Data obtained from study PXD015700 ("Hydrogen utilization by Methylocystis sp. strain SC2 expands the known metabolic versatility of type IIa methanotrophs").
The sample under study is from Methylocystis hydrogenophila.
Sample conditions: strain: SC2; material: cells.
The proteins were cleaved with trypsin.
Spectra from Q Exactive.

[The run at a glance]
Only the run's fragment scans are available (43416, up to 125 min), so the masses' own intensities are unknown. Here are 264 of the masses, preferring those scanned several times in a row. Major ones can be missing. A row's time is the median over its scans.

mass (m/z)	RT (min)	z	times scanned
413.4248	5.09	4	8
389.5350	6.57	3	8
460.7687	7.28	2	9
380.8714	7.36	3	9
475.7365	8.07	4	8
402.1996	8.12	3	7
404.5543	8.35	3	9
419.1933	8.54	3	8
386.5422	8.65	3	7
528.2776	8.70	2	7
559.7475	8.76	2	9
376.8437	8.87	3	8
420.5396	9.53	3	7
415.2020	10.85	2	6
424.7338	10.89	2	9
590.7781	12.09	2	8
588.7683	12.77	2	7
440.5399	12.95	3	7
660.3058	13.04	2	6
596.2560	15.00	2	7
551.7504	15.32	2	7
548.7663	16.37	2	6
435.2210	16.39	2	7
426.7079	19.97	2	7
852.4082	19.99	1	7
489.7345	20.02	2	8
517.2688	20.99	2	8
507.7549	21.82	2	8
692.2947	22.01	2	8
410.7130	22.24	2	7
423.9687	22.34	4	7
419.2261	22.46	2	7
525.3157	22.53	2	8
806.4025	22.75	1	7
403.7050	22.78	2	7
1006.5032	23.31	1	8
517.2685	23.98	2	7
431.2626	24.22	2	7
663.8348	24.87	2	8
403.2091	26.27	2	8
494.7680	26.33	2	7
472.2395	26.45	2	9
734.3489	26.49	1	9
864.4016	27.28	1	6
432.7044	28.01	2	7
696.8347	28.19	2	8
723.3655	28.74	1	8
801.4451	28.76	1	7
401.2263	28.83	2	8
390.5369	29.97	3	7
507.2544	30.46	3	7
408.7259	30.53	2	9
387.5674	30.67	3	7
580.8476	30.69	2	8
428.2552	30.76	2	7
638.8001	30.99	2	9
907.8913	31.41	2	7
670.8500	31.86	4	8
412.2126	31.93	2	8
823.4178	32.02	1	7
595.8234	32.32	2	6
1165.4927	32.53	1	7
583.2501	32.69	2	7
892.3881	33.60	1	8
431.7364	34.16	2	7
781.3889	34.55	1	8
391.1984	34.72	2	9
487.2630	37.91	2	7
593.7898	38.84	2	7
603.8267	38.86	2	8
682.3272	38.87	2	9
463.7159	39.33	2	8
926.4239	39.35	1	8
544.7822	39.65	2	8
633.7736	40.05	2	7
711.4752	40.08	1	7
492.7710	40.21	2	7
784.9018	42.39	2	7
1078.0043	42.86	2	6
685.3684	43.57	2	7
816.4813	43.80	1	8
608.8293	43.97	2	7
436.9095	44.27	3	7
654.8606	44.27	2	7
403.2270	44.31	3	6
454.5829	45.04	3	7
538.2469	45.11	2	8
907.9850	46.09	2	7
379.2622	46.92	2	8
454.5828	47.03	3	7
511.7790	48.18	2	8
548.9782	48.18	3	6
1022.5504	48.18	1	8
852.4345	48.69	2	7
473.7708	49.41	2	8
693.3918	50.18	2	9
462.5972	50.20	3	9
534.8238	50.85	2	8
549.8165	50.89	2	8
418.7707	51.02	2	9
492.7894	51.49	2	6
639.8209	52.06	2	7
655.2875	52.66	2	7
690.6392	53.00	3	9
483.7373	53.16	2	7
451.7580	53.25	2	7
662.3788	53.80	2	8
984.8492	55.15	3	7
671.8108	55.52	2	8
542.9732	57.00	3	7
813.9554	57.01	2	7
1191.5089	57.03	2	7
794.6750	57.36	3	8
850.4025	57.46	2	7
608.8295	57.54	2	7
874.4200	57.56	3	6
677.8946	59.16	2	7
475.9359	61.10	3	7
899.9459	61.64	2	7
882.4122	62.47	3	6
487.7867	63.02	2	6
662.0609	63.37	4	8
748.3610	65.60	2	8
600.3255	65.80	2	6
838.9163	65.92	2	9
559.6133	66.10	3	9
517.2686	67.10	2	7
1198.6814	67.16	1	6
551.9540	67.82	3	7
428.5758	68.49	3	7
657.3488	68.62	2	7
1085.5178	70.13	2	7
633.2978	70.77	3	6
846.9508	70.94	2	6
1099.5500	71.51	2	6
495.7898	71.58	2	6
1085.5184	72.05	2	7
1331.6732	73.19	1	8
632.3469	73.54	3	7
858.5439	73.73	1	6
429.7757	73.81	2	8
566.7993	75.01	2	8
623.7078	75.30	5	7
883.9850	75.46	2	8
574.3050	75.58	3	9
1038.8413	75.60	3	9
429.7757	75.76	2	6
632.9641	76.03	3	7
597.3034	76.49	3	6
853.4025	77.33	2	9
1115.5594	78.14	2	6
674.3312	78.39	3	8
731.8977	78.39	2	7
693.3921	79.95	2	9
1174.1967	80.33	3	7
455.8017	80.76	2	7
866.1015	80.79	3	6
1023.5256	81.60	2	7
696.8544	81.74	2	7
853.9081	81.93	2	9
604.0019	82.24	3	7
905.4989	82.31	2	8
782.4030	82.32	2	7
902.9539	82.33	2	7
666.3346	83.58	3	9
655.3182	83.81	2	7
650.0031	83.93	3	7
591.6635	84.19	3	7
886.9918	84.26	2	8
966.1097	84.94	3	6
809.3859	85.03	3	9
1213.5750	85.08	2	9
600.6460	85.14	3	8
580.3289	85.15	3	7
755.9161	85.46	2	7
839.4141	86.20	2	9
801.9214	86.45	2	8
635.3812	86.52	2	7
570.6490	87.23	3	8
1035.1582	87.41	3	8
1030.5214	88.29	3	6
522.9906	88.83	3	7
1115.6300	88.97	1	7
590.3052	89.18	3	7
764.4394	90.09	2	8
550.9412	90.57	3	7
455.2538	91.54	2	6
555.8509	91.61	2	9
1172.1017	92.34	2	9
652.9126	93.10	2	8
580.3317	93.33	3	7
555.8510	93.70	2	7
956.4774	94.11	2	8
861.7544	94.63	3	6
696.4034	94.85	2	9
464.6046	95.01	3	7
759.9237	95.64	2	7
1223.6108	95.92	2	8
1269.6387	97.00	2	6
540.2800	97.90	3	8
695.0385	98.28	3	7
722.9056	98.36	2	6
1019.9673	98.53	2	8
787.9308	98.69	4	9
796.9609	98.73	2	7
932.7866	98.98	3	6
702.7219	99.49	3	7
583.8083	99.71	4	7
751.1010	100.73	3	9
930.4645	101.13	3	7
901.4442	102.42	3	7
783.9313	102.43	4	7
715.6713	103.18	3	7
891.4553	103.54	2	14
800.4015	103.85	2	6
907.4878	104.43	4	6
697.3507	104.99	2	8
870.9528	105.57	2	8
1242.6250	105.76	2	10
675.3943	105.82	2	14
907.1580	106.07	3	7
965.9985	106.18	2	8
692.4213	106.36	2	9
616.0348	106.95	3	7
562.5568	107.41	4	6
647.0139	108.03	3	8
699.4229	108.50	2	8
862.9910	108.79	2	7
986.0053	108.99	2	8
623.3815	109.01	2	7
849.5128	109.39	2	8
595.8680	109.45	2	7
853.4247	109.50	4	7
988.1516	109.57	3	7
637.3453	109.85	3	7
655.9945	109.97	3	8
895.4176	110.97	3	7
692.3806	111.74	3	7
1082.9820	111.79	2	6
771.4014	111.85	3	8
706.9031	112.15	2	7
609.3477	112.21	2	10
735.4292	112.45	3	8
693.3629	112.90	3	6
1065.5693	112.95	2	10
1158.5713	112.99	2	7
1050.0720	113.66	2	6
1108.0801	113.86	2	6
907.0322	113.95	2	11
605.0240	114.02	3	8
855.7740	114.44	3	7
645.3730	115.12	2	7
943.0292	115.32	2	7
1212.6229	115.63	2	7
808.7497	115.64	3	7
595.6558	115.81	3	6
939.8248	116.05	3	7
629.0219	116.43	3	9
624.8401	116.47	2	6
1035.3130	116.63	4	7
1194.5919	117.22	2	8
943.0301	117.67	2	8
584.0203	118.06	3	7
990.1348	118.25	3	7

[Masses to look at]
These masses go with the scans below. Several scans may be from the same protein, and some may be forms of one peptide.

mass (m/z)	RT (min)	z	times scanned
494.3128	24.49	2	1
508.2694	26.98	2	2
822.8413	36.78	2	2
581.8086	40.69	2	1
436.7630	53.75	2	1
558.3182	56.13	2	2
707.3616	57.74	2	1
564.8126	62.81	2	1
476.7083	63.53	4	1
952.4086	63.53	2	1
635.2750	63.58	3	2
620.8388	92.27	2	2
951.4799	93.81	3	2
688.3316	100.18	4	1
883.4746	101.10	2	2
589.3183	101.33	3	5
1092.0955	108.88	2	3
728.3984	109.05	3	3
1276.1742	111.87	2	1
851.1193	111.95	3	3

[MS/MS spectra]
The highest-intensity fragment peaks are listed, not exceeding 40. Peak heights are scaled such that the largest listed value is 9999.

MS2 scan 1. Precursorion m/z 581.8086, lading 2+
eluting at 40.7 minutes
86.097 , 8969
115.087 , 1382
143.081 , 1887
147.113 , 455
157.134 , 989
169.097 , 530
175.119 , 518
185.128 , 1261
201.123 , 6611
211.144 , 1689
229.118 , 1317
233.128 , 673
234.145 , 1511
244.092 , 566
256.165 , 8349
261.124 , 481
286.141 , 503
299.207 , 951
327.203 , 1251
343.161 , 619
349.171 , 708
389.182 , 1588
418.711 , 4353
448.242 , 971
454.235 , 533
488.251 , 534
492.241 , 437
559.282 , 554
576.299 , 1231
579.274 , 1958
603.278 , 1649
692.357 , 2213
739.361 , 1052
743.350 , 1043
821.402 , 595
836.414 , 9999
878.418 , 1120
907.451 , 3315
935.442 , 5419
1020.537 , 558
Leading candidate: AALAPYQVDSK
Probability correct: 0.99
Fragment ions:
  86.097 immonium L/I
  115.087 a2
  143.081 b2
  147.113 y1
  157.134 internal-AL-CO
  169.097 internal-AP
  185.128 internal-AL
  233.128 internal-PY-CO
  234.145 y2
  256.165 b3
  261.124 internal-PY
  299.207 a4
  327.203 b4
  349.171 y3
  389.182 internal-PYQ
  418.711 y7++
  448.242 y4
  488.251 internal-PYQV
  576.299 y5
  603.278 internal-PYQVD
  739.361 y6
  836.414 y7
  907.451 y8
  1020.537 y9
Probable second peptide in the scan: DLGGELSETSR (2+), giving y1 175.119, b2 229.118, b3 286.141, b4 343.161, y4 492.241, y5 579.274, y6 692.357, y7 821.402, y8 878.418, y9 935.442

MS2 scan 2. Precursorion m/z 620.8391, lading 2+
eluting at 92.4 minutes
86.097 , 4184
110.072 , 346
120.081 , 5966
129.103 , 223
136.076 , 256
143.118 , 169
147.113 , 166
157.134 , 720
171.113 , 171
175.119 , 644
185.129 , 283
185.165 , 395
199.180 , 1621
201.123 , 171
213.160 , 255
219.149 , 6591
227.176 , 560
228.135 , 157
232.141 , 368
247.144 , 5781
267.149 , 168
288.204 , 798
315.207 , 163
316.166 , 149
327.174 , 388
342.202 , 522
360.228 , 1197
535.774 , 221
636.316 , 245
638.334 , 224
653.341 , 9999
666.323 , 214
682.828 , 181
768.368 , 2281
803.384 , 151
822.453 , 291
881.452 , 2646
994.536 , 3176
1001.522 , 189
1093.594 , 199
Leading candidate: FVIIDPAFYR
Probability correct: 0.99
Fragment ions:
  86.097 immonium L/I
  120.081 immonium F
  136.076 immonium Y
  175.119 y1
  185.165 internal-VI-CO
  199.180 internal-II-CO
  213.160 internal-VI
  219.149 a2
  227.176 internal-II
  247.144 b2
  316.166 internal-PAF
  327.174 y5++
  342.202 internal-IID
  360.228 b3
  636.316 y5-NH3
  653.341 y5
  768.368 y6
  881.452 y7
  994.536 y8

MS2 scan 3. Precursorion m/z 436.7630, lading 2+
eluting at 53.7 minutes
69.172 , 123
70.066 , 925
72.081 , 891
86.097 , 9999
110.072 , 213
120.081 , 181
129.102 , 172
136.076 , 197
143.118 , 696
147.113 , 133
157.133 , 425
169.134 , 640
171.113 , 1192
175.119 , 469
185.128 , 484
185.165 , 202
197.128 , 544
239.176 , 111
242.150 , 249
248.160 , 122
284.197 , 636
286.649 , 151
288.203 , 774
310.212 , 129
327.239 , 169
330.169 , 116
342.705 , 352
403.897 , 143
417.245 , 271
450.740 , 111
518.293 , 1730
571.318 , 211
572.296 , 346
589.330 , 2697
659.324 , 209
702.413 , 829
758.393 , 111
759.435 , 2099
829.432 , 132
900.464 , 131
Leading candidate: LGLATELR
Probability correct: 0.99
Fragment ions:
  86.097 immonium L/I
  143.118 a2
  157.133 internal-LA-CO
  171.113 b2
  175.119 y1
  185.128 internal-LA
  242.150 internal-GLA
  284.197 b3
  288.203 y2
  342.705 y6-H2O++
  417.245 y3
  518.293 y4
  571.318 y5-H2O
  589.330 y5
  702.413 y6
  759.435 y7
Probable second peptide in the scan: VPVIAAVSPHYR (3+), giving b2 197.128, y4 572.296, y5 659.324, y6 758.393, y7 829.432, y8 900.464

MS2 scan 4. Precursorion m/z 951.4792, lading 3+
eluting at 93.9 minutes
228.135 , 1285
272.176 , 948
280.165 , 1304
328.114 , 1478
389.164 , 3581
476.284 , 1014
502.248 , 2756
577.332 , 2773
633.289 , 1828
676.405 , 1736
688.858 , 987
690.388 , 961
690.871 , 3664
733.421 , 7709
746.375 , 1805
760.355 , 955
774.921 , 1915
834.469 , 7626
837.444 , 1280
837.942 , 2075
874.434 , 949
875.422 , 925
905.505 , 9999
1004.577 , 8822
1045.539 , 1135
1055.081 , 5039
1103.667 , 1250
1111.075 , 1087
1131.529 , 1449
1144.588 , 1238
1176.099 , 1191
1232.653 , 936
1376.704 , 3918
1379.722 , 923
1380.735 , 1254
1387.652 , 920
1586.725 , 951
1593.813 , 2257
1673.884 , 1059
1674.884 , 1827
Leading candidate: AMWLMLQQEKPDDYVVATGVTTTVR
Probability correct: 0.99
Fragment ions:
  280.165 y5-H2O++
  328.114 internal-PDD
  389.164 b3
  476.284 y4
  502.248 b4
  577.332 y5
  633.289 b5
  676.405 y6
  733.421 y7
  746.375 b6
  834.469 y8
  874.434 b7
  905.505 y9
  1004.577 y10
  1131.529 b9
  1176.099 y21++
  1232.653 y22++
  1586.725 b13
  1593.813 y15

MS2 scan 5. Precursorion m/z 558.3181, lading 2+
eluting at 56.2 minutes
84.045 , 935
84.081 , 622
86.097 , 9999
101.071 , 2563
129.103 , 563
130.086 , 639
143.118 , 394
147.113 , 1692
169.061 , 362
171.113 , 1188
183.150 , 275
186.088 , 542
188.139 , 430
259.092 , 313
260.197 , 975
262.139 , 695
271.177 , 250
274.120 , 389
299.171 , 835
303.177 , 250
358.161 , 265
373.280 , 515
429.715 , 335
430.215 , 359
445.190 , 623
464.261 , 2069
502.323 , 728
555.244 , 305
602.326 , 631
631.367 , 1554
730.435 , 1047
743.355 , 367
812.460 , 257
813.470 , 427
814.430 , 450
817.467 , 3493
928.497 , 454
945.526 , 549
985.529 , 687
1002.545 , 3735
Leading candidate: unidentified

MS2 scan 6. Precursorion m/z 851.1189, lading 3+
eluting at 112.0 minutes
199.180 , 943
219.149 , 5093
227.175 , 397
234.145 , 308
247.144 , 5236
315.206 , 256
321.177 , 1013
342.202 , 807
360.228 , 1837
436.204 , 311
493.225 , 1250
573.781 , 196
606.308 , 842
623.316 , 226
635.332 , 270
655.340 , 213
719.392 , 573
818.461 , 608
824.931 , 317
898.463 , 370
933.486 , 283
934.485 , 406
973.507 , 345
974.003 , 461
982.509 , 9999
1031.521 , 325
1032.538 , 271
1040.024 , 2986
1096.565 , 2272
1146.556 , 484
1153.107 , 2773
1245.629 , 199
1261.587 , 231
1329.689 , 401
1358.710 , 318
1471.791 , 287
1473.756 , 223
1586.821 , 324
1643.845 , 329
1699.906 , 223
Relative to scan 2, the neutral mass is about 1310.67 Da heavier. Recurring here: that scan's b2 and b3. Shifted by that mass, divided by the ion's charge: that scan's y5++ to 982.509 (y18++ here).
Leading candidate: FVIIDPAFYRPAEVDVLLGDSSK
Probability correct: 0.99
Fragment ions:
  199.180 internal-II-CO
  219.149 a2
  227.175 internal-II
  234.145 y2
  247.144 b2
  321.177 y3
  342.202 internal-IID
  360.228 b3
  436.204 y4
  493.225 y5
  606.308 y6
  635.332 internal-PAFYR
  719.392 y7
  818.461 y8
  824.931 y15++
  898.463 y16++
  933.486 y9
  974.003 y18-NH3++
  982.509 y18++
  1040.024 y19++
  1096.565 y20++
  1153.107 y21++
  1329.689 y13

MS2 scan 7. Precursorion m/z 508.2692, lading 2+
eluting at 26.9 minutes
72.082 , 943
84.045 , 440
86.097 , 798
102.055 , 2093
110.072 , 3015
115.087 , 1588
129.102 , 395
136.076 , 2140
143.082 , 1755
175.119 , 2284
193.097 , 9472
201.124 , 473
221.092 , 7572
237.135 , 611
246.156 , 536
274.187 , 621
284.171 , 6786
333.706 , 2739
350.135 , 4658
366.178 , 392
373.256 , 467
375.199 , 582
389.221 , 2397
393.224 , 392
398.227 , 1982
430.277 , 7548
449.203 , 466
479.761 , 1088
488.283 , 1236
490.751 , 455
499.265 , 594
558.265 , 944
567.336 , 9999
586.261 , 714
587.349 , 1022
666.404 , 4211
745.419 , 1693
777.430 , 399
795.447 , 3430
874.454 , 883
Leading candidate: GYEVHGVVR
Probability correct: 0.99
Fragment ions:
  72.082 immonium V
  84.045 immonium E-H2O
  102.055 immonium E
  110.072 immonium H
  136.076 immonium Y
  175.119 y1
  193.097 a2
  221.092 b2
  237.135 internal-VH
  274.187 y2
  284.171 y5++
  333.706 y6++
  350.135 b3
  366.178 internal-EVH
  373.256 y3
  389.221 y7-H2O++
  393.224 internal-VHGV
  398.227 y7++
  430.277 y4
  449.203 b4
  479.761 y8++
  499.265 precursor-H2O++
  558.265 a5
  567.336 y5
  586.261 b5
  666.404 y6
  777.430 y7-H2O
  795.447 y7
Probable second peptide in the scan: AAEGTVIEAR (2+), giving b2 143.082, y2 246.156, y3 375.199, y4 488.283, y5 587.349, y7 745.419

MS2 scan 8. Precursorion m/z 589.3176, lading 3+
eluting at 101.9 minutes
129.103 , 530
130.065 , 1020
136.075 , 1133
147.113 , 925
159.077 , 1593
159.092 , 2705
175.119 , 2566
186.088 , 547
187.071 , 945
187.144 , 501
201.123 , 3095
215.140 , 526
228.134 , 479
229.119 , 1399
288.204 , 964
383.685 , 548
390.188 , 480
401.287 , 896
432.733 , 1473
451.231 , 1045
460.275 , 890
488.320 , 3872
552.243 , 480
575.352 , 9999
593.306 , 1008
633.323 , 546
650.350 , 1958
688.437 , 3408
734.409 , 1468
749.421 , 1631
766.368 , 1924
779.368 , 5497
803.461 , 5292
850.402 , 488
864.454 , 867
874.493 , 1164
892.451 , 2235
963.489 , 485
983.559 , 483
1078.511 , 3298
Leading candidate: LNLHDADLADLSSLLR
Probability correct: 0.99
Fragment ions:
  159.077 internal-DA-CO
  175.119 y1
  187.071 internal-DA
  201.123 internal-LS
  228.134 b2
  229.119 internal-DL
  288.204 y2
  390.188 b7++
  401.287 y3
  488.320 y4
  575.352 y5
  593.306 b5
  688.437 y6
  779.368 b7
  803.461 y7
  864.454 a8
  874.493 y8
  892.451 b8
  963.489 b9
  1078.511 b10

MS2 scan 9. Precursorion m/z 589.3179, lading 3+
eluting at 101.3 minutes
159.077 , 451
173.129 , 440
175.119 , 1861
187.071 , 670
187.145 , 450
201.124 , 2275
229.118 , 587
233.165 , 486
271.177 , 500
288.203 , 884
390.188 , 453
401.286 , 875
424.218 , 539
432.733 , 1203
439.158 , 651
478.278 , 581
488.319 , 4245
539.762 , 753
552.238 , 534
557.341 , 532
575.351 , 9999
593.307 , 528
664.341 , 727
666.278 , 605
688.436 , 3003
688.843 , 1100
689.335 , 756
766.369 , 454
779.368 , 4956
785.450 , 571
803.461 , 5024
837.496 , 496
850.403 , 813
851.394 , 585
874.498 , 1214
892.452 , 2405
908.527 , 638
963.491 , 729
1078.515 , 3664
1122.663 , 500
The same precursor as scan 8. The peaks in common include that scan's y1, y2, y3, y4, y5, y6, y7 and y8.
Leading candidate: LNLHDADLADLSSLLR
Probability correct: 0.99
Fragment ions:
  159.077 internal-DA-CO
  173.129 internal-LS-CO
  175.119 y1
  187.071 internal-DA
  201.124 internal-LS
  229.118 internal-DL
  271.177 y2-NH3
  288.203 y2
  390.188 b7++
  401.286 y3
  439.158 internal-HDAD
  478.278 b4
  488.319 y4
  539.762 b10++
  557.341 y5-H2O
  575.351 y5
  593.307 b5
  664.341 b6
  688.436 y6
  779.368 b7
  785.450 y7-H2O
  803.461 y7
  874.498 y8
  892.452 b8
  963.491 b9
  1078.515 b10

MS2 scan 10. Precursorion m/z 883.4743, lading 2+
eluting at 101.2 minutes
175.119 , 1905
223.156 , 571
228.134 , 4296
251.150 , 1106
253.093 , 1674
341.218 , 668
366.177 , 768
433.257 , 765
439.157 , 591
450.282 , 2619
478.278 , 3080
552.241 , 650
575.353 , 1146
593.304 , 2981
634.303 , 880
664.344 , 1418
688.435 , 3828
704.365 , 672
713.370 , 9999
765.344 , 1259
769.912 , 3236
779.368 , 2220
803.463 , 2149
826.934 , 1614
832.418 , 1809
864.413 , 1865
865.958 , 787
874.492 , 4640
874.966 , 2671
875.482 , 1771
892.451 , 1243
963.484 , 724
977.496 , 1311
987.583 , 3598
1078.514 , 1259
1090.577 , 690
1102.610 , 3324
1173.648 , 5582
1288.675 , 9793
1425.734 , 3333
The same neutral mass as scan 9, at another charge and at about the same time. The peaks in common include that scan's b8, b9, b10, y1, y5, y6, y7 and y8.
Leading candidate: LNLHDADLADLSSLLR
Probability correct: 0.99
Fragment ions:
  175.119 y1
  223.156 internal-LH-CO
  228.134 b2
  251.150 internal-LH
  253.093 internal-HD
  341.218 b3
  366.177 internal-LHD
  439.157 internal-HDAD
  450.282 a4
  478.278 b4
  575.353 y5
  593.304 b5
  664.344 b6
  688.435 y6
  704.365 y13-H2O++
  713.370 y13++
  769.912 y14++
  779.368 b7
  803.463 y7
  826.934 y15++
  874.492 y8
  874.966 precursor-NH3++
  892.451 b8
  963.484 b9
  987.583 y9
  1078.514 b10
  1102.610 y10
  1173.648 y11
  1288.675 y12
  1425.734 y13

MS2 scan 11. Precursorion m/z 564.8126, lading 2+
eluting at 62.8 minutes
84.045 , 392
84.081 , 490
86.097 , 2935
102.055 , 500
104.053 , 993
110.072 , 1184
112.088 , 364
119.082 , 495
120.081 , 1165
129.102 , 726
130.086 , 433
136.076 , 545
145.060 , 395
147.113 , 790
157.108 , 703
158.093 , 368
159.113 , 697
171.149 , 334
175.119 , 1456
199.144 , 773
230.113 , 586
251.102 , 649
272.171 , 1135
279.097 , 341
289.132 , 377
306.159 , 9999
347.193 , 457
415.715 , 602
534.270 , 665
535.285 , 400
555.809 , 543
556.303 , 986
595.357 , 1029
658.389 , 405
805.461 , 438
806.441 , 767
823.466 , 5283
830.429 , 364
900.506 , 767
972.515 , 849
Leading candidate: RPLLDLDMR
Probability correct: 0.99
Fragment ions:
  86.097 immonium L/I
  104.053 immonium M
  112.088 immonium R-NH3
  157.108 y1-H2O
  158.093 y1-NH3
  175.119 y1
  289.132 y2-NH3
  306.159 y2
  534.270 y4
  555.809 precursor-H2O++
  556.303 precursor-NH3++
  595.357 b5
  805.461 b7-H2O
  806.441 b7-NH3
  823.466 b7
  972.515 y8

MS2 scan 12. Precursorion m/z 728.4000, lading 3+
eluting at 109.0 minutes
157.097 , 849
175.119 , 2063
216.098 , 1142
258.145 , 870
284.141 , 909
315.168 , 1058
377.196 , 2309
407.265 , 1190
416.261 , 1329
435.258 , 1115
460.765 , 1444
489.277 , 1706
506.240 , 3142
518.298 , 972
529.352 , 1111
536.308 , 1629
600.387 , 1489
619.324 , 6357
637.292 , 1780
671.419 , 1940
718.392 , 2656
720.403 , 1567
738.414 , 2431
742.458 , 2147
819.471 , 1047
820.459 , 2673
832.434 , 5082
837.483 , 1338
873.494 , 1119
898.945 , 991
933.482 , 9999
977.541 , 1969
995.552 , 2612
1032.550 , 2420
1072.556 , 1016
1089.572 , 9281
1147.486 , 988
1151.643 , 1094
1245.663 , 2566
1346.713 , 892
Leading candidate: QPILTANVTGVGVTNVLEAMR
Probability correct: 0.99
Fragment ions:
  157.097 internal-GV
  175.119 y1
  216.098 internal-TN
  258.145 internal-VTG
  315.168 internal-NVT
  377.196 y3
  435.258 b4-NH3
  506.240 y4
  536.308 b5-NH3
  619.324 y5
  718.392 y6
  720.403 b7-H2O
  738.414 b7
  819.471 b8-H2O
  820.459 b8-NH3
  832.434 y7
  837.483 b8
  933.482 y8
  977.541 b10-H2O
  995.552 b10
  1032.550 y9
  1072.556 y10-NH3
  1089.572 y10
  1151.643 b12
  1245.663 y12
  1346.713 y13

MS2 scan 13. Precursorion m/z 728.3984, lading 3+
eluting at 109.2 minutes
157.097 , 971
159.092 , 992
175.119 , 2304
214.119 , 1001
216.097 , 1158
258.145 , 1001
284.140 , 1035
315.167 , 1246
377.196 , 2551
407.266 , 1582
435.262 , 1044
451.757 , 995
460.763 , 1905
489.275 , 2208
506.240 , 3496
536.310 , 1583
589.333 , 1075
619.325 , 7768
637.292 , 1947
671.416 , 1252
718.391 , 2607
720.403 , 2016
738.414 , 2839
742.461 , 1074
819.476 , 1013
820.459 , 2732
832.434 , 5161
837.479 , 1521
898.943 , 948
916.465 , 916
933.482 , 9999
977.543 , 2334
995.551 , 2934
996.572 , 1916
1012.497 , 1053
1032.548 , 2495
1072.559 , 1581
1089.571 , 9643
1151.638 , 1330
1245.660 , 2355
The same precursor as scan 12 and at about the same time. Recurring here: scan 12's y4, y5, y6, y7, y8, y9, y10 and y12.
Leading candidate: QPILTANVTGVGVTNVLEAMR
Probability correct: 0.99
Fragment ions:
  157.097 internal-GV
  175.119 y1
  214.119 internal-NV
  216.097 internal-TN
  258.145 internal-VTG
  315.167 internal-NVT
  377.196 y3
  435.262 b4-NH3
  506.240 y4
  536.310 b5-NH3
  619.325 y5
  718.391 y6
  720.403 b7-H2O
  738.414 b7
  819.476 b8-H2O
  820.459 b8-NH3
  832.434 y7
  837.479 b8
  933.482 y8
  977.543 b10-H2O
  995.551 b10
  1032.548 y9
  1089.571 y10
  1151.638 b12
  1245.660 y12

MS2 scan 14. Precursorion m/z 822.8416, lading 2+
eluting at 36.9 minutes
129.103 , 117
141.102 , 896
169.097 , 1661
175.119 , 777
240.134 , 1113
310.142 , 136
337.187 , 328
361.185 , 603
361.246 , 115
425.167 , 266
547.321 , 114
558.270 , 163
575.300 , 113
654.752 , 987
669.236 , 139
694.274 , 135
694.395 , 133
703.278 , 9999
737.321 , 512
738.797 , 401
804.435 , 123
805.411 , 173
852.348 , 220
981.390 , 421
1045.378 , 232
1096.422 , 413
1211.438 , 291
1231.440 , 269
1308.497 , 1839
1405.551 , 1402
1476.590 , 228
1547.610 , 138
Leading candidate: not identified

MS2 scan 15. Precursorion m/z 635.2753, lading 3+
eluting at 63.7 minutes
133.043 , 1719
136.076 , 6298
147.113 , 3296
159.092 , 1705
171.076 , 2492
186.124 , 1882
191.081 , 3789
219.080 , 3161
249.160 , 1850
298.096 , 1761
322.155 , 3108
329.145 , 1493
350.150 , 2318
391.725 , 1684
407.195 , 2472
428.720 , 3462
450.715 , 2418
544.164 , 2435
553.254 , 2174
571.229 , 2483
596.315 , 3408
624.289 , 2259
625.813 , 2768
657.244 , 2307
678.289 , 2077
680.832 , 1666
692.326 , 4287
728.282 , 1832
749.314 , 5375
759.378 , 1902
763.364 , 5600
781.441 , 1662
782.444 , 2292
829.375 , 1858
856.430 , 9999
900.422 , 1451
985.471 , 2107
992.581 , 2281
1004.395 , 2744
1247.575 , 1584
Leading candidate: DMC(cam)HIAFEHAGLDMEK
Probability correct: 0.99
Fragment ions:
  133.043 immonium C(cam)
  147.113 y1
  219.080 a2
  298.096 internal-C(cam)H
  407.195 y3
  450.715 y8++
  544.164 b4
  553.254 y14+++
  571.229 b9++
  624.289 y11++
  657.244 b5
  680.832 y12++
  692.326 y6
  728.282 b6
  749.314 b13++
  763.364 y7
  829.375 y14++
  900.422 y8
  1004.395 b8
  1247.575 y11

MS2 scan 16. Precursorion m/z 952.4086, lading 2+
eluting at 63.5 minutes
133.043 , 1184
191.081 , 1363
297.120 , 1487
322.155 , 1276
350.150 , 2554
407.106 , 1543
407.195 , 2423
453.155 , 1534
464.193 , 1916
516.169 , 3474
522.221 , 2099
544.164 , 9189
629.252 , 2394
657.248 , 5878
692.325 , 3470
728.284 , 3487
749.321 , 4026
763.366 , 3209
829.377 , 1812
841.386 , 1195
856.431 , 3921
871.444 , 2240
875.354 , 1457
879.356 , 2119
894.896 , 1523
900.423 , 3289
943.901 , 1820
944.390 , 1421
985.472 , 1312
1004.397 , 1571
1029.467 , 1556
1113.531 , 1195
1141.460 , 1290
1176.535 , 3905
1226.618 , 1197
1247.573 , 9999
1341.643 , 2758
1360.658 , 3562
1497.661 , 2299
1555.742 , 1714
The same neutral mass as scan 15, at another charge and at about the same time. Recurring here: scan 15's b8, b13++, y3, y6, y7, y8, y11 and y14++.
Leading candidate: DMC(cam)HIAFEHAGLDMEK
Probability correct: 0.99
Fragment ions:
  133.043 immonium C(cam)
  407.106 b3
  407.195 y3
  516.169 a4
  522.221 y4
  544.164 b4
  629.252 a5
  657.248 b5
  692.325 y6
  728.284 b6
  749.321 b13++
  763.366 y7
  829.377 y14++
  875.354 b7
  879.356 b15++
  894.896 y15++
  900.423 y8
  943.901 precursor-NH3++
  1004.397 b8
  1029.467 y9
  1141.460 b9
  1176.535 y10
  1247.573 y11
  1360.658 y12

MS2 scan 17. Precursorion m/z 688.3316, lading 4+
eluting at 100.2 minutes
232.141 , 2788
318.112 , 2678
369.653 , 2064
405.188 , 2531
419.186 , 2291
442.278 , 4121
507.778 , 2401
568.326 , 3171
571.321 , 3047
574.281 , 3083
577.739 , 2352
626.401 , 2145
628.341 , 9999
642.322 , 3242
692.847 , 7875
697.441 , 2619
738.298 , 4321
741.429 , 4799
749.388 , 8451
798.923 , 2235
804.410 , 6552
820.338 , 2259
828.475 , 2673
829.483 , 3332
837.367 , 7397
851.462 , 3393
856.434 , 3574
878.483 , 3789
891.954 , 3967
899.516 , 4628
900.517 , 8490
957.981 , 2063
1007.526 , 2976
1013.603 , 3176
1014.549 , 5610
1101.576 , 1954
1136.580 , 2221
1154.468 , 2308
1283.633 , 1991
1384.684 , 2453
Leading candidate: QSHPC(cam)QVMADVLTFEEHLGPIEGR
Probability correct: 0.99
Fragment ions:
  232.141 y2
  318.112 internal-MAD
  369.653 b6++
  419.186 b7++
  571.321 y5
  577.739 b10++
  628.341 y6
  642.322 y11++
  692.847 y12++
  738.298 b6
  741.429 y7
  749.388 y13++
  798.923 y14++
  820.338 b7-NH3
  837.367 b7
  856.434 y15++
  878.483 y8
  891.954 y16++
  1007.526 y9
  1154.468 b10
  1283.633 y11
  1384.684 y12

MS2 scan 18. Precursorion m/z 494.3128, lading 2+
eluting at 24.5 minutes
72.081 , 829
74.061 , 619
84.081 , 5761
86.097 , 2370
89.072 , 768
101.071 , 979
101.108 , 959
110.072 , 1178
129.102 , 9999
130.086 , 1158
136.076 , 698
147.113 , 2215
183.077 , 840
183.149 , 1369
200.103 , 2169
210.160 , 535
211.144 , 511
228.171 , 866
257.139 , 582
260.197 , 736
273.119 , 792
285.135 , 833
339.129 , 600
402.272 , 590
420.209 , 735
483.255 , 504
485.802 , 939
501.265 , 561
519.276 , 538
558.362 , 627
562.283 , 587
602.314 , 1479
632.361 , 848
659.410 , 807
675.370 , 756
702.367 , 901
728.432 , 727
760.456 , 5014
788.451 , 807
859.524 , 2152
Leading candidate: KVTTGVAAIK
Probability correct: 0.99
Fragment ions:
  72.081 immonium V
  74.061 immonium T
  84.081 immonium K-NH3
  86.097 immonium L/I
  101.108 a1
  129.102 y1-H2O
  130.086 y1-NH3
  147.113 y1
  210.160 b2-H2O
  211.144 b2-NH3
  228.171 b2
  260.197 y2
  402.272 y4
  485.802 precursor-NH3++
  558.362 y6
  659.410 y7
  728.432 b8
  760.456 y8
  859.524 y9

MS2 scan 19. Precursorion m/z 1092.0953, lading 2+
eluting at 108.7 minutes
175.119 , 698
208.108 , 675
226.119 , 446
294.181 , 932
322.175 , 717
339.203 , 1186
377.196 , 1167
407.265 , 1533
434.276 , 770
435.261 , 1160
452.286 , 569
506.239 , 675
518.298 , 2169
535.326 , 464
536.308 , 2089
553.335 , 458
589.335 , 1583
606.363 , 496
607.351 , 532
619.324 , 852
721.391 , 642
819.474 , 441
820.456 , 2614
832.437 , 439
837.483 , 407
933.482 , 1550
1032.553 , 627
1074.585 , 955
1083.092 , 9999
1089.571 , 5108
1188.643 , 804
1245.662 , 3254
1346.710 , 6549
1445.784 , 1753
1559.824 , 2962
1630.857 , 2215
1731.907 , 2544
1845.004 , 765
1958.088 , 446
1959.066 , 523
Same neutral mass as scan 12, in a different charge state and at about the same time. Shared peaks include that scan's y4, y5, y7, y8, y9, y10, y12 and y13.
Leading candidate: QPILTANVTGVGVTNVLEAMR
Probability correct: 0.99
Fragment ions:
  175.119 y1
  208.108 b2-H2O
  226.119 b2
  322.175 b3-NH3
  339.203 b3
  377.196 y3
  434.276 b4-H2O
  435.261 b4-NH3
  452.286 b4
  506.239 y4
  535.326 b5-H2O
  536.308 b5-NH3
  553.335 b5
  606.363 b6-H2O
  607.351 b6-NH3
  619.324 y5
  721.391 b7-NH3
  819.474 b8-H2O
  820.456 b8-NH3
  832.437 y7
  837.483 b8
  933.482 y8
  1032.553 y9
  1083.092 precursor-H2O++
  1089.571 y10
  1188.643 y11
  1245.662 y12
  1346.710 y13
  1445.784 y14
  1559.824 y15
  1630.857 y16
  1731.907 y17
  1845.004 y18
  1958.088 y19

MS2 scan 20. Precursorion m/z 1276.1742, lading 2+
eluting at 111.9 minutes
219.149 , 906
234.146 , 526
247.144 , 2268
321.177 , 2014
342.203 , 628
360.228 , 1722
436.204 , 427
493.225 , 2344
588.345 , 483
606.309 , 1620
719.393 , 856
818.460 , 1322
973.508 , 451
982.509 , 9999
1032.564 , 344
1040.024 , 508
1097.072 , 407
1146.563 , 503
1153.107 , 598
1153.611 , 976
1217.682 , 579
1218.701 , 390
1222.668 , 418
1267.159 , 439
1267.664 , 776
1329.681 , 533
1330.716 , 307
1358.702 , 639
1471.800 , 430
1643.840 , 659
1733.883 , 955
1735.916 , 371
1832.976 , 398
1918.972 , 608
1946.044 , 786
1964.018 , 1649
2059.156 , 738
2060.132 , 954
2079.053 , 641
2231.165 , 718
The same neutral mass as scan 6, at another charge and at about the same time. The peaks in common include that scan's y5, y6, y7, y8, y13, y18++, y19++ and y21++.
Leading candidate: FVIIDPAFYRPAEVDVLLGDSSK
Probability correct: 0.99
Fragment ions:
  219.149 a2
  234.146 y2
  247.144 b2
  321.177 y3
  342.203 internal-IID
  360.228 b3
  436.204 y4
  493.225 y5
  588.345 b5
  606.309 y6
  719.393 y7
  818.460 y8
  982.509 y18++
  1032.564 y10
  1040.024 y19++
  1153.107 y21++
  1153.611 y21++ isotope
  1222.668 b10
  1267.159 precursor-H2O++
  1267.664 precursor-NH3++
  1329.681 y13
  1733.883 b15
  1832.976 b16
  1946.044 b17
  1964.018 y18
  2079.053 y19
  2231.165 b20

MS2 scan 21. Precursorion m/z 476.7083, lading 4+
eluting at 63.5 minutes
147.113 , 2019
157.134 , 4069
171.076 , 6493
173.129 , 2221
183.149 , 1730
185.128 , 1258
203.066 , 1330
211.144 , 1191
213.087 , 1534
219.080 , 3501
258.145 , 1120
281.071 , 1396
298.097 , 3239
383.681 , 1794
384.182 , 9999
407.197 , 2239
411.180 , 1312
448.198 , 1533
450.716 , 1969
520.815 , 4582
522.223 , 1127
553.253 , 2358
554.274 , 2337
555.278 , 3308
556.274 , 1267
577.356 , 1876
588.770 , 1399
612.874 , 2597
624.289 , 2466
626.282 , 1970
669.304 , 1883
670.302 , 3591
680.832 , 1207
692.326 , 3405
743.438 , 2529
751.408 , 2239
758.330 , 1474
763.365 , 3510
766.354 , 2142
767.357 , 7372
The same neutral mass as scan 15, at another charge and at about the same time. Shared peaks include scan 15's y1, y3, y6, y7, y8++, y11++, y12++ and y14+++.
Leading candidate: DMC(cam)HIAFEHAGLDMEK
Probability correct: 0.99
Fragment ions:
  147.113 y1
  219.080 a2
  258.145 y2-H2O
  407.197 y3
  411.180 internal-C(cam)HI
  450.716 y8++
  522.223 y4
  553.253 y14+++
  588.770 y10++
  624.289 y11++
  680.832 y12++
  692.326 y6
  763.365 y7

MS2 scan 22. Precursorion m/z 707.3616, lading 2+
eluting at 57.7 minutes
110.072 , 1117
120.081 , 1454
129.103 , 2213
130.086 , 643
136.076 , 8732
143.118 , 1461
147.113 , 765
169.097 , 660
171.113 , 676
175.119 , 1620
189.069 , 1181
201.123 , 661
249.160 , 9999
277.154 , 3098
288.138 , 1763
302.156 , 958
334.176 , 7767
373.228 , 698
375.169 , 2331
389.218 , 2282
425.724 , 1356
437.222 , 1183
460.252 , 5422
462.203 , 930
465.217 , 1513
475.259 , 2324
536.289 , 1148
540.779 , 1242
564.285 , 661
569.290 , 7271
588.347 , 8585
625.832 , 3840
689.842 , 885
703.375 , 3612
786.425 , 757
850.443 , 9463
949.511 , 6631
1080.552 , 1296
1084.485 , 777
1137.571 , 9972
Leading candidate: YLGMVFDKPSTR
Probability correct: 0.99
Fragment ions:
  120.081 immonium F
  136.076 immonium Y
  143.118 internal-LG-CO
  171.113 internal-LG
  175.119 y1
  189.069 internal-GM
  249.160 a2
  277.154 b2
  288.138 internal-GMV
  302.156 internal-LGM
  334.176 b3
  425.724 y7++
  437.222 a4
  460.252 y4
  465.217 b4
  475.259 y8++
  536.289 a5
  540.779 y9++
  564.285 b5
  569.290 y10++
  588.347 y5
  625.832 y11++
  703.375 y6
  850.443 y7
  949.511 y8
  1080.552 y9
  1137.571 y10

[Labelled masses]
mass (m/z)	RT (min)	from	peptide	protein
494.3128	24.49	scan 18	KVTTGVAAIK	gmd
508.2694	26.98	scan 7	GYEVHGVVR	gmd
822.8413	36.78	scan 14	no label	-
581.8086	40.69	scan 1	AALAPYQVDSK	argF
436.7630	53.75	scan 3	LGLATELR	gmd
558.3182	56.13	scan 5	no label	-
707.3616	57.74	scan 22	YLGMVFDKPSTR	argF
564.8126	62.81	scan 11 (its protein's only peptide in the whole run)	RPLLDLDMR	cobT (rests on one peptide)
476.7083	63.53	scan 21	DMC(cam)HIAFEHAGLDMEK	gmd
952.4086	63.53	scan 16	DMC(cam)HIAFEHAGLDMEK	gmd
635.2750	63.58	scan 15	DMC(cam)HIAFEHAGLDMEK	gmd
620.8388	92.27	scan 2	FVIIDPAFYR	gmd
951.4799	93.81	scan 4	AMWLMLQQEKPDDYVVATGVTTTVR	gmd
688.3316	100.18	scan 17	QSHPC(cam)QVMADVLTFEEHLGPIEGR	argF
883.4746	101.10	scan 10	LNLHDADLADLSSLLR	gmd
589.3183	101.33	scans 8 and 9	LNLHDADLADLSSLLR	gmd
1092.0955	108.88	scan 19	QPILTANVTGVGVTNVLEAMR	gmd
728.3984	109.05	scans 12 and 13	QPILTANVTGVGVTNVLEAMR	gmd
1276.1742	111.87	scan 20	FVIIDPAFYRPAEVDVLLGDSSK	gmd
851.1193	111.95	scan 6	FVIIDPAFYRPAEVDVLLGDSSK	gmd

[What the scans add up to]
- Scans 1, 17 and 22: 3 peptides of Ornithine carbamoyltransferase (argF, A0ABX6EK16, Methylocystis rosea). These scans cover residues 52-63, 137-160 and 245-255 of its 314 residues.
- Scans 2, 3, 4, 6, 7, 8, 9, 10, 12, 13, 15, 16, 18, 19, 20 and 21: 9 peptides of GDP-mannose 4,6-dehydratase (gmd, A0A3G8M7U0, Methylocystis rosea). These scans cover residues 26-34, 55-70, 95-115, 195-212 and 231-294 of its 327 residues.